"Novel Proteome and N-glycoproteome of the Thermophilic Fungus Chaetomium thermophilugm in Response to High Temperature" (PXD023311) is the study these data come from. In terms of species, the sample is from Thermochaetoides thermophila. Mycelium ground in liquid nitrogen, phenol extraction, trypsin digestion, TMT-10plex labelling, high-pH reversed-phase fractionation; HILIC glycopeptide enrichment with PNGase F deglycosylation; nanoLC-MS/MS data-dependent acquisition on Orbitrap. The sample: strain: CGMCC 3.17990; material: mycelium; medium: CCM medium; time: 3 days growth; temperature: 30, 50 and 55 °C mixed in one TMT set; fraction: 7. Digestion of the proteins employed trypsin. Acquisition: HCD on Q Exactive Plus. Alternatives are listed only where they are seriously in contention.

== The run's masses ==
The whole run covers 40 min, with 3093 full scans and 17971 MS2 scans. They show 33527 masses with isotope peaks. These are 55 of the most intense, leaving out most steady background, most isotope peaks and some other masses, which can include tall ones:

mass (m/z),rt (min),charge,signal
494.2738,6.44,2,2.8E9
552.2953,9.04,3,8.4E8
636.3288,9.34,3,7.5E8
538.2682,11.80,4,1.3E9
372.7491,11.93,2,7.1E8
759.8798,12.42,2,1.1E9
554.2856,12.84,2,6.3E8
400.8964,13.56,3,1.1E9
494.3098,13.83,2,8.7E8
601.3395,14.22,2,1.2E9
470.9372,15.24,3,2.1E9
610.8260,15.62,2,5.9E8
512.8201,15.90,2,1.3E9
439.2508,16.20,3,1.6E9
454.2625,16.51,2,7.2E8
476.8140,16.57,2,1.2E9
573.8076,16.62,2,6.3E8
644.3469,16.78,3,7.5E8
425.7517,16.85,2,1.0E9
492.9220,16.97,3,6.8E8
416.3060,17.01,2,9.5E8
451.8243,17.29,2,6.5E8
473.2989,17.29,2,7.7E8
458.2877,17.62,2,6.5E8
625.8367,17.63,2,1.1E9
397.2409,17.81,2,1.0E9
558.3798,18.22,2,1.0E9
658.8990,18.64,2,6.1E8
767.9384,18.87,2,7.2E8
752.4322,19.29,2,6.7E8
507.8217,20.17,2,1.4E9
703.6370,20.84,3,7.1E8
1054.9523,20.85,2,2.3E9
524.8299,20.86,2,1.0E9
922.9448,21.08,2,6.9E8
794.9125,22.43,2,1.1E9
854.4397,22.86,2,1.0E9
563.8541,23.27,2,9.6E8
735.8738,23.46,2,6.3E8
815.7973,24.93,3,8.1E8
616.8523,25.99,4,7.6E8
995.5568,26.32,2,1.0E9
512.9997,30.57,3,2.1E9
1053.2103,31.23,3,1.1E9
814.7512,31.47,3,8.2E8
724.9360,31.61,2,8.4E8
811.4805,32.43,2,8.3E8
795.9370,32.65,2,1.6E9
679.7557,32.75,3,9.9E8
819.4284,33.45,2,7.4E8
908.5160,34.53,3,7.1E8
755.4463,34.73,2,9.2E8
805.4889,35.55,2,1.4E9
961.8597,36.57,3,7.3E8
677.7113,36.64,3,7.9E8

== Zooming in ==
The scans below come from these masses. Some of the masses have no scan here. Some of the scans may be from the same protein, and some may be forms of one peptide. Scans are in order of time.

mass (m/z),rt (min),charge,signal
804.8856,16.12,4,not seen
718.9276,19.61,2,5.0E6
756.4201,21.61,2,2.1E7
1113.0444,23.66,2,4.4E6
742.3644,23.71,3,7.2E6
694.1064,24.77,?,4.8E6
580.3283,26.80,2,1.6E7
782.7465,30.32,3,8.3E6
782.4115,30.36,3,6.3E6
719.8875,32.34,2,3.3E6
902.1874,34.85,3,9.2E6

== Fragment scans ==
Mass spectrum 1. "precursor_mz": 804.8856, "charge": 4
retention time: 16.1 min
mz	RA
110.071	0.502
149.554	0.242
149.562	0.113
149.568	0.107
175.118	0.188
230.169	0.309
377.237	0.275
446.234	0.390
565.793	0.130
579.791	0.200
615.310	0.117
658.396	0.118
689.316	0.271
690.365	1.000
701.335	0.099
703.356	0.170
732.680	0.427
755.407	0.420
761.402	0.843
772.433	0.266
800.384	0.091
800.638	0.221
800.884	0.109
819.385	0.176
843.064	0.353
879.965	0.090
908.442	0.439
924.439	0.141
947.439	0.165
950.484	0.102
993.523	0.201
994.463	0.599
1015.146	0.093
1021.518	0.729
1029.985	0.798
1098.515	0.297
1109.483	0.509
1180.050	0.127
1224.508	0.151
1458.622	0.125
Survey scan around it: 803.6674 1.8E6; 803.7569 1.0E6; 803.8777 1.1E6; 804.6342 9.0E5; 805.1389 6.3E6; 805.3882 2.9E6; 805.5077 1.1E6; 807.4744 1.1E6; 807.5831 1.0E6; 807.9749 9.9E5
Likeliest peptide: (+229.16)-FPTDAPYHAGDK(+229.16)PHDGTFDQDAAER
Estimated probability: 99%
Other candidates: -
Source protein: Ubiquitin carboxyl-terminal hydrolase (CTHT_0067960, G0SGY0, Chaetomium thermophilum)
What each peak is: 110.07 = imm. H | 175.12 = y1 | 230.17 = whole tag | 377.24 = b1 | 446.23 = y4 | 579.79 = b8^2 | 615.31 = b9^2 | 689.32 = y6 | 690.37 = b4 | 701.34 = b11^2 | 703.36 = b15^3 | 732.68 = y18^3 | 761.40 = b5 | 800.38 = prec-H2O^4 | 800.64 = prec-NH3^4 | 800.88 = prec-NH3^4+i | 819.39 = y20^3 | 843.06 = y21^3 | 879.97 = b12^2 | 908.44 = y14^2 | 924.44 = b21^3 | 947.44 = y24^3 | 993.52 = a7 | 994.46 = y16^2 | 1021.52 = b7 | 1029.99 = y17^2 | 1098.52 = y18^2 | 1109.48 = y10 | 1180.05 = y19^2 | 1224.51 = y11 | 1458.62 = y13

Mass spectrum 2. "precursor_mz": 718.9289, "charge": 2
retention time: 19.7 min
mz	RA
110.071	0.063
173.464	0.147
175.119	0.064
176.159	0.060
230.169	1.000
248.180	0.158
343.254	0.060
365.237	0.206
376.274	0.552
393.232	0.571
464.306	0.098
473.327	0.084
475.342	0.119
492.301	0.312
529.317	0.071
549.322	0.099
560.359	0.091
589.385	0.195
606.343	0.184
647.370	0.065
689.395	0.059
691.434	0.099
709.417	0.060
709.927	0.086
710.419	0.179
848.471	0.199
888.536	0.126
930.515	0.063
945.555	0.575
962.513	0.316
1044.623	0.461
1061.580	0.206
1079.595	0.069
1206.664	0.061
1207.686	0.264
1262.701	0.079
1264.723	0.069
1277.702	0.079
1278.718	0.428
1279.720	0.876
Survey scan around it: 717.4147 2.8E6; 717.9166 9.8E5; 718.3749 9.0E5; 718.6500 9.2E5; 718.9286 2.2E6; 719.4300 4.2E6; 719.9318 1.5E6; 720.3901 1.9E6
Likeliest peptide: (+229.16)-YVGGIENVK(+229.16)
Estimated probability: 99%
Other candidates: -
Source protein: Prephenate dehydrogenase [NADP(+)] (CTHT_0027030, G0S6V7, Chaetomium thermophilum)
What each peak is: 230.17 = whole tag | 365.24 = a1 | 376.27 = y1 | 393.23 = b1 | 464.31 = a2 | 475.34 = y2 | 492.30 = b2 | 549.32 = b3 | 589.39 = y3 | 606.34 = b4 | 709.93 = prec-H2O^2 | 710.42 = prec-NH3^2 | 848.47 = b6 | 888.54 = y6 | 945.56 = y7 | 962.51 = b7 | 1044.62 = y8 | 1061.58 = b8

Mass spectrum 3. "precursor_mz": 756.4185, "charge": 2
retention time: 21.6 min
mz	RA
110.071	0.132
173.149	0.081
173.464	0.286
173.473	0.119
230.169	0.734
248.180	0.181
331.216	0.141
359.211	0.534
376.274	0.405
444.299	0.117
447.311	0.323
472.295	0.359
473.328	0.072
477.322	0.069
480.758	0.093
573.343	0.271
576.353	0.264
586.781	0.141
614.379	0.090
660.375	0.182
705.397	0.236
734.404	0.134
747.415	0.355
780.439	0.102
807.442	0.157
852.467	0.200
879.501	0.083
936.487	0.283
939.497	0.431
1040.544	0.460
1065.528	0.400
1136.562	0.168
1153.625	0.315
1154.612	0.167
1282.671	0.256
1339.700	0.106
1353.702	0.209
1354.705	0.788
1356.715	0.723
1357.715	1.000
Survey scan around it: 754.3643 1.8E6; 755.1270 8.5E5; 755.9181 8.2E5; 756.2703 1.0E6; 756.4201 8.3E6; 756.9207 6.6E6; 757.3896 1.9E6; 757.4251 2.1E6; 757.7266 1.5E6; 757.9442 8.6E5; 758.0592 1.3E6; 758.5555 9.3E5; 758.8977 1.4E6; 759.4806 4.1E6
Likeliest peptide: (+229.16)-ELTSFEEAK(+229.16)
Estimated probability: 99%
Other candidates: -
Source protein: Pyrimidine-specific carbamoyl phosphate synthase-aspartate carbamoyl transferase (CTHT_0032600, G0S583, Chaetomium thermophilum)
What each peak is: 230.17 = whole tag | 331.22 = a1 | 359.21 = b1 | 376.27 = y1 | 444.30 = a2 | 447.31 = y2 | 472.30 = b2 | 573.34 = b3 | 576.35 = y3 | 660.38 = b4 | 705.40 = y4 | 747.42 = prec-H2O^2 | 807.44 = b5 | 852.47 = y5 | 936.49 = b6 | 939.50 = y6 | 1040.54 = y7 | 1065.53 = b7 | 1136.56 = b8 | 1153.63 = y8

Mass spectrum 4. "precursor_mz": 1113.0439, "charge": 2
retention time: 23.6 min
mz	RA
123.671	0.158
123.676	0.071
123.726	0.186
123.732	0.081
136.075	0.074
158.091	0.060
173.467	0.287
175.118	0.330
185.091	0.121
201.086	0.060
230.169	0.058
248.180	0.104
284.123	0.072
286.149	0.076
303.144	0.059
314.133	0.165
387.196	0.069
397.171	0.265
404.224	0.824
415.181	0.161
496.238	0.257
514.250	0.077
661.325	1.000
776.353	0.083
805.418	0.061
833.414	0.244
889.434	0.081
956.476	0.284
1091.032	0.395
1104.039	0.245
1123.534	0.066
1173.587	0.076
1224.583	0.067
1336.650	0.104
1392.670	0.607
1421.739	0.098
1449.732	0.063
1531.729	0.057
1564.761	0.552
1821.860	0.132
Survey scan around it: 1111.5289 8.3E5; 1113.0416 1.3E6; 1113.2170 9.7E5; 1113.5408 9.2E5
Likeliest peptide: (+42.01)-AAETVYRPATAYIDAADTQR
Estimated probability: 99%
Other candidates: -
Source protein: Pyrimidine-specific carbamoyl phosphate synthase-aspartate carbamoyl transferase (CTHT_0032600, G0S583, Chaetomium thermophilum)
What each peak is: 136.08 = imm. Y | 158.09 = y1-NH3 | 175.12 = y1 | 185.09 = b2 | 201.09 = int AE | 286.15 = y2-NH3 | 314.13 = b3 | 387.20 = y3-NH3 | 397.17 = b4-H2O | 404.22 = y3 | 415.18 = b4 | 496.24 = b5-H2O | 514.25 = b5 | 661.33 = y6 | 776.35 = y7 | 805.42 = a7 | 833.41 = b7 | 889.43 = y8 | 956.48 = y17^2 | 1104.04 = prec-H2O^2 | 1123.53 = y10 | 1173.59 = b11 | 1224.58 = y11 | 1336.65 = b12 | 1392.67 = y13 | 1421.74 = a13 | 1449.73 = b13 | 1564.76 = b14 | 1821.86 = b17

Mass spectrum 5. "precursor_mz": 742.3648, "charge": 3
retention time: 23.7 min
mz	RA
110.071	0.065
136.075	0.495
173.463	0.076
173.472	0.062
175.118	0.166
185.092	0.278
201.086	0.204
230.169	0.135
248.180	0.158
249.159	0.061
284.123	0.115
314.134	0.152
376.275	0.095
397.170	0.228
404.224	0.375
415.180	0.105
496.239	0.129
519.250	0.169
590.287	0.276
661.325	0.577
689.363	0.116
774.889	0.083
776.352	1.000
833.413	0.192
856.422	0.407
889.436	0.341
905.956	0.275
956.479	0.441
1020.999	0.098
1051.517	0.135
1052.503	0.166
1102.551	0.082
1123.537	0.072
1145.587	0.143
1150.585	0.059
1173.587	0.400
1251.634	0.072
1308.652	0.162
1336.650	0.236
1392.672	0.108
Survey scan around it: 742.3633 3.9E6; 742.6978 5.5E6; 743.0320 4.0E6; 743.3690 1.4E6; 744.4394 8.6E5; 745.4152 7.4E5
The same neutral mass as scan 4, at another charge and at about the same time. Recurring here: that scan's y1, y3, y6, y7, y8, y10, y13 and y17^2.
Likeliest peptide: (+42.01)-AAETVYRPATAYIDAADTQR
Estimated probability: 99%
Other candidates: -
Source protein: Pyrimidine-specific carbamoyl phosphate synthase-aspartate carbamoyl transferase (CTHT_0032600, G0S583, Chaetomium thermophilum)
What each peak is: 136.08 = imm. Y | 175.12 = y1 | 185.09 = b2 | 201.09 = int AE | 314.13 = b3 | 397.17 = b4-H2O | 404.22 = y3 | 415.18 = b4 | 496.24 = b5-H2O | 519.25 = y4 | 590.29 = y5 | 661.33 = y6 | 774.89 = y14^2 | 776.35 = y7 | 833.41 = b7 | 856.42 = y15^2 | 889.44 = y8 | 905.96 = y16^2 | 956.48 = y17^2 | 1021.00 = y18^2 | 1052.50 = y9 | 1102.55 = b10 | 1123.54 = y10 | 1145.59 = a11 | 1173.59 = b11 | 1308.65 = a12 | 1336.65 = b12 | 1392.67 = y13

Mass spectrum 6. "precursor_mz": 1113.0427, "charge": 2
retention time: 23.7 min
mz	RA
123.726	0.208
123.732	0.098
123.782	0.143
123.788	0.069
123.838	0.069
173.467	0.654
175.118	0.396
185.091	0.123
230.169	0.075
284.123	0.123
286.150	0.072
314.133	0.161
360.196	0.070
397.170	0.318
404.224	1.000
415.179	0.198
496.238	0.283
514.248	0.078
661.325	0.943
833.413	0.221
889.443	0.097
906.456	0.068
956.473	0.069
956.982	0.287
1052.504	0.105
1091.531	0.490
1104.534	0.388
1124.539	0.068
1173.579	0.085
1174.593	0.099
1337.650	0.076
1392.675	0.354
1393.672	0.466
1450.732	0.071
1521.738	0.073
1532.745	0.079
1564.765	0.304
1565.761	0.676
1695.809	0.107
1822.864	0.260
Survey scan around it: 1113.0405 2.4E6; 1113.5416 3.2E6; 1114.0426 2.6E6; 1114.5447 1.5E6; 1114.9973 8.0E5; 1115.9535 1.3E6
The same neutral mass as scan 5, at another charge and at about the same time. Recurring here: scan 5's b11, y1, y3, y6, y8, y9, y13 and y17^2.
Likeliest peptide: (+42.01)-AAETVYRPATAYIDAADTQR
Estimated probability: 99%
Other candidates: -
Source protein: Pyrimidine-specific carbamoyl phosphate synthase-aspartate carbamoyl transferase (CTHT_0032600, G0S583, Chaetomium thermophilum)
What each peak is: 175.12 = y1 | 185.09 = b2 | 286.15 = y2-NH3 | 314.13 = b3 | 397.17 = b4-H2O | 404.22 = y3 | 415.18 = b4 | 496.24 = b5-H2O | 514.25 = b5 | 661.33 = y6 | 833.41 = b7 | 889.44 = y8 | 956.47 = y17^2 | 1052.50 = y9 | 1104.53 = prec-NH3^2 | 1173.58 = b11 | 1392.68 = y13 | 1393.67 = y13+i | 1564.77 = b14

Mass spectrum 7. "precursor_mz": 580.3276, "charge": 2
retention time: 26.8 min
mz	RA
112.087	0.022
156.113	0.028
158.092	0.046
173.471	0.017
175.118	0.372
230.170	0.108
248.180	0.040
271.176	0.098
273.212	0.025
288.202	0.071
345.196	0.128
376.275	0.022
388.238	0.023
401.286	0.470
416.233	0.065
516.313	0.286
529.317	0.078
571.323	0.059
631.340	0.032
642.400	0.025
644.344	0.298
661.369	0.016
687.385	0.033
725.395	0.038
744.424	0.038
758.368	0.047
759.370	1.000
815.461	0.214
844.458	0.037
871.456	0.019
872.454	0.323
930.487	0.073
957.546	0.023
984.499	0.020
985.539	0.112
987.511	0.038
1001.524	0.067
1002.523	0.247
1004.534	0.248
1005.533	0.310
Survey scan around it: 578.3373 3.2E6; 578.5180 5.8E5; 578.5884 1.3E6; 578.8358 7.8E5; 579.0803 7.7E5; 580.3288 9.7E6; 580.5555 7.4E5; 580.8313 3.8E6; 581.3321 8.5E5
Likeliest peptide: (+229.16)-DALDDILR
Estimated probability: 99%
Other candidates: -
Source protein: Pyrimidine-specific carbamoyl phosphate synthase-aspartate carbamoyl transferase (CTHT_0032600, G0S583, Chaetomium thermophilum)
What each peak is: 112.09 = imm. R-NH3 | 158.09 = y1-NH3 | 175.12 = y1 | 230.17 = whole tag | 271.18 = y2-NH3 | 288.20 = y2 | 345.20 = b1 | 388.24 = a2 | 401.29 = y3 | 416.23 = b2 | 516.31 = y4 | 529.32 = b3 | 571.32 = prec-H2O^2 | 631.34 = y5 | 644.34 = b4 | 744.42 = y6 | 759.37 = b5 | 815.46 = y7 | 844.46 = a6 | 872.45 = b6 | 957.55 = a7 | 985.54 = b7

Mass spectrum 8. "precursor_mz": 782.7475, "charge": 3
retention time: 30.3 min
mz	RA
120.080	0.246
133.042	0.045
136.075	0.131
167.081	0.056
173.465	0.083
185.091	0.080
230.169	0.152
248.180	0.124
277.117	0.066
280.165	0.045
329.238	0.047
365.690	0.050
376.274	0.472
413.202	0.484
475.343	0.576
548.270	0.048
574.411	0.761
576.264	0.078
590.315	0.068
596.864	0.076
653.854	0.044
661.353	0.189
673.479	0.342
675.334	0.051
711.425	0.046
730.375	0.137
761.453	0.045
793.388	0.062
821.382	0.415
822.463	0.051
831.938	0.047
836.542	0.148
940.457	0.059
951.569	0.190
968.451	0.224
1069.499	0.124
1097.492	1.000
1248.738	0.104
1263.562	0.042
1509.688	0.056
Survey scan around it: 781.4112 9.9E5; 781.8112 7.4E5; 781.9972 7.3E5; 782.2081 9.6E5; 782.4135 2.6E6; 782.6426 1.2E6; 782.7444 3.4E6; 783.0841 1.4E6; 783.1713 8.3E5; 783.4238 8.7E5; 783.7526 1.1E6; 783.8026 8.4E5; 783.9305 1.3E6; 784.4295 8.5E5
Likeliest peptide: (+229.16)-VTC(+57.02)AC(+57.02)FEPSLDYVVVK(+229.16) as its M+1 isotope
Estimated probability: 99%
Other candidates: -
Source protein: Pyrimidine-specific carbamoyl phosphate synthase-aspartate carbamoyl transferase (CTHT_0032600, G0S583, Chaetomium thermophilum)
What each peak is: 120.08 = imm. F | 133.04 = imm. C(cam) | 136.08 = imm. Y | 167.08 = int PS-H2O | 185.09 = int PS | 230.17 = whole tag | 277.12 = int FE | 329.24 = b1 | 376.27 = y1 | 413.20 = int PSLD | 475.34 = y2 | 574.41 = y3 | 576.26 = int PSLDY | 590.32 = b3 | 661.35 = b4 | 673.48 = y4 | 675.33 = int PSLDYV | 793.39 = a5 | 821.38 = b5 | 836.54 = y5 | 940.46 = a6 | 951.57 = y6 | 968.45 = b6 | 1069.50 = a7 | 1097.49 = b7 | 1248.74 = y9 | 1263.56 = b9-H2O | 1509.69 = b11

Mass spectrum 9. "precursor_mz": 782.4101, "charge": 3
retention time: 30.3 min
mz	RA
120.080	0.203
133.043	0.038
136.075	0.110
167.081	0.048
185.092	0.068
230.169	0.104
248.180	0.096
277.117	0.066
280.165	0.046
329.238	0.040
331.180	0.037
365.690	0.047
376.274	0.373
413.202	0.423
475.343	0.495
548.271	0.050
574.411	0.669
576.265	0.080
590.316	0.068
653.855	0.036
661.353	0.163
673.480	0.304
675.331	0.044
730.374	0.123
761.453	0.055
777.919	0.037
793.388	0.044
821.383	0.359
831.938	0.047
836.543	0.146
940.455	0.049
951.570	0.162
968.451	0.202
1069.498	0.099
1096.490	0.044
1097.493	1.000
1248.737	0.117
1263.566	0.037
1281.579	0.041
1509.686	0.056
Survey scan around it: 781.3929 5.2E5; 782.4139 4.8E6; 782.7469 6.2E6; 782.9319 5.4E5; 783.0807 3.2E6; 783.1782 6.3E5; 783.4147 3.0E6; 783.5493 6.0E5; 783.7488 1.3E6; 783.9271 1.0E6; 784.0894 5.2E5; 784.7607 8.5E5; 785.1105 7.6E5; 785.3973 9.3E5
Likeliest peptide: (+229.16)-VTC(+57.02)AC(+57.02)FEPSLDYVVVK(+229.16)
Estimated probability: 99%
Other candidates: -
Source protein: Pyrimidine-specific carbamoyl phosphate synthase-aspartate carbamoyl transferase (CTHT_0032600, G0S583, Chaetomium thermophilum)
What each peak is: 120.08 = imm. F | 133.04 = imm. C(cam) | 136.08 = imm. Y | 167.08 = int PS-H2O | 185.09 = int PS | 230.17 = whole tag | 277.12 = int FE | 329.24 = b1 | 376.27 = y1 | 413.20 = int PSLD | 475.34 = y2 | 574.41 = y3 | 576.27 = int PSLDY | 590.32 = b3 | 661.35 = b4 | 673.48 = y4 | 675.33 = int PSLDYV | 793.39 = a5 | 821.38 = b5 | 836.54 = y5 | 940.46 = a6 | 951.57 = y6 | 968.45 = b6 | 1069.50 = a7 | 1097.49 = b7 | 1248.74 = y9 | 1263.57 = b9-H2O | 1281.58 = b9 | 1509.69 = b11

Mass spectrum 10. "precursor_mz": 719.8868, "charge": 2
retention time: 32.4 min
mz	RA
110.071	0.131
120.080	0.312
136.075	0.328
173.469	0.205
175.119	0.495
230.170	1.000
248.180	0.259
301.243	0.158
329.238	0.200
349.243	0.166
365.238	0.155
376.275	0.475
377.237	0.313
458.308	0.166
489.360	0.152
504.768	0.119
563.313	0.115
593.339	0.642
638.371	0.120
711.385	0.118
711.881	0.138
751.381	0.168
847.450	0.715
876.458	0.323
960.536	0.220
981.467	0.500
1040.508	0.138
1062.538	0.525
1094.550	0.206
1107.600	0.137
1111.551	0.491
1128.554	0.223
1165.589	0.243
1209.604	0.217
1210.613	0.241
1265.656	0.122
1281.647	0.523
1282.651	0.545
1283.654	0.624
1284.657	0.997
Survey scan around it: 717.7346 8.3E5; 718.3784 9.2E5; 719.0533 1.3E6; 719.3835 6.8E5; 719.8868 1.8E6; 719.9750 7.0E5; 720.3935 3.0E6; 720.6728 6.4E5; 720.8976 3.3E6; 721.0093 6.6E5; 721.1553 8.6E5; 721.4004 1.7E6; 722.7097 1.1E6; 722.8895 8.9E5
Likeliest peptide: (+229.16)-FWGMTELAVR
Estimated probability: 99%
Other candidates: -
Source protein: Pyrimidine-specific carbamoyl phosphate synthase-aspartate carbamoyl transferase (CTHT_0032600, G0S583, Chaetomium thermophilum)
What each peak is: 120.08 = imm. F | 175.12 = y1 | 230.17 = whole tag | 349.24 = a1 | 377.24 = b1 | 458.31 = y4 | 563.31 = b2 | 751.38 = b4 | 876.46 = y8 | 981.47 = b6 | 1062.54 = y9 | 1094.55 = b7 | 1165.59 = b8

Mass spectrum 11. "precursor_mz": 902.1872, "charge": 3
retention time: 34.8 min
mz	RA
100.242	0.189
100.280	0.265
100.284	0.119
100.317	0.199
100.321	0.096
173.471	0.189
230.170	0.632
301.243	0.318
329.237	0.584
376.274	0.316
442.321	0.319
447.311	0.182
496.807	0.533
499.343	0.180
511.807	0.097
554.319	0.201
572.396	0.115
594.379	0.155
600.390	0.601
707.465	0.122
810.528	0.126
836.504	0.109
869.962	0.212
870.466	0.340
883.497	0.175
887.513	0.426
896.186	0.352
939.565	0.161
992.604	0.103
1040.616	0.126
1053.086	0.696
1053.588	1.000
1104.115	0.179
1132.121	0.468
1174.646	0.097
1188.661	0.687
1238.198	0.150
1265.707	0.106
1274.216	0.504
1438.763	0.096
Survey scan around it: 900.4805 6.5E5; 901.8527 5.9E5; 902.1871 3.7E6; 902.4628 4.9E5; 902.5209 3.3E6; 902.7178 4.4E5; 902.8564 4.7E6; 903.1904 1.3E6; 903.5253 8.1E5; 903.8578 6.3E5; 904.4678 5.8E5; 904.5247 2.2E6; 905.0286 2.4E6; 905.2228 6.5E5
Likeliest peptide: (+229.16)-VLGTPIETIITTEDRELFAK(+229.16)
Estimated probability: 99%
Other candidates: -
Source protein: Pyrimidine-specific carbamoyl phosphate synthase-aspartate carbamoyl transferase (CTHT_0032600, G0S583, Chaetomium thermophilum)
What each peak is: 230.17 = whole tag | 301.24 = a1 | 329.24 = b1 | 376.27 = y1 | 442.32 = b2 | 447.31 = y2 | 496.81 = y6^2 | 499.34 = b3 | 554.32 = y7^2 | 572.40 = a4 | 594.38 = y3 | 600.39 = b4 | 707.47 = y4 | 810.53 = b6 | 836.50 = y5 | 883.50 = y13^2 | 896.19 = prec-H2O^3 | 939.57 = b7 | 992.60 = y6 | 1040.62 = b8 | 1053.09 = y16^2 | 1053.59 = y16^2+i | 1132.12 = y18^2 | 1188.66 = y19^2 | 1438.76 = y10

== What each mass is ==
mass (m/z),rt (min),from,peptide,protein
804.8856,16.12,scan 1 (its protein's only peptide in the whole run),(+229.16)-FPTDAPYHAGDK(+229.16)PHDGTFDQDAAER,Ubiquitin carboxyl-terminal hydrolase (G0SGY0) (rests on one peptide)
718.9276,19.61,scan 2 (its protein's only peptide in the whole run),(+229.16)-YVGGIENVK(+229.16),Prephenate dehydrogenase [NADP(+)] (G0S6V7) (rests on one peptide)
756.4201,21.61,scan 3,(+229.16)-ELTSFEEAK(+229.16),Pyrimidine-specific carbamoyl phosphate synthase-aspartate carbamoyl transferase (G0S583)
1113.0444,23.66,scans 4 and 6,(+42.01)-AAETVYRPATAYIDAADTQR,Pyrimidine-specific carbamoyl phosphate synthase-aspartate carbamoyl transferase (G0S583)
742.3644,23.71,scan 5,(+42.01)-AAETVYRPATAYIDAADTQR,Pyrimidine-specific carbamoyl phosphate synthase-aspartate carbamoyl transferase (G0S583)
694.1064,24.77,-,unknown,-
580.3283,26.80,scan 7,(+229.16)-DALDDILR,Pyrimidine-specific carbamoyl phosphate synthase-aspartate carbamoyl transferase (G0S583)
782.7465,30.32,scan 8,(+229.16)-VTC(+57.02)AC(+57.02)FEPSLDYVVVK(+229.16) as its M+1 isotope,Pyrimidine-specific carbamoyl phosphate synthase-aspartate carbamoyl transferase (G0S583)
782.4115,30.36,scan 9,(+229.16)-VTC(+57.02)AC(+57.02)FEPSLDYVVVK(+229.16),Pyrimidine-specific carbamoyl phosphate synthase-aspartate carbamoyl transferase (G0S583)
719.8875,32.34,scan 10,(+229.16)-FWGMTELAVR,Pyrimidine-specific carbamoyl phosphate synthase-aspartate carbamoyl transferase (G0S583)
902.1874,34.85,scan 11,(+229.16)-VLGTPIETIITTEDRELFAK(+229.16),Pyrimidine-specific carbamoyl phosphate synthase-aspartate carbamoyl transferase (G0S583)

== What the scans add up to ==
- Scans 3, 4, 5, 6, 7, 8, 9, 10 and 11: 6 peptides of Pyrimidine-specific carbamoyl phosphate synthase-aspartate carbamoyl transferase (CTHT_0032600, G0S583, Chaetomium thermophilum). These scans cover residues 2-21, 87-94, 561-580, 785-800, 943-952 and 1131-1139 of its 2253 residues.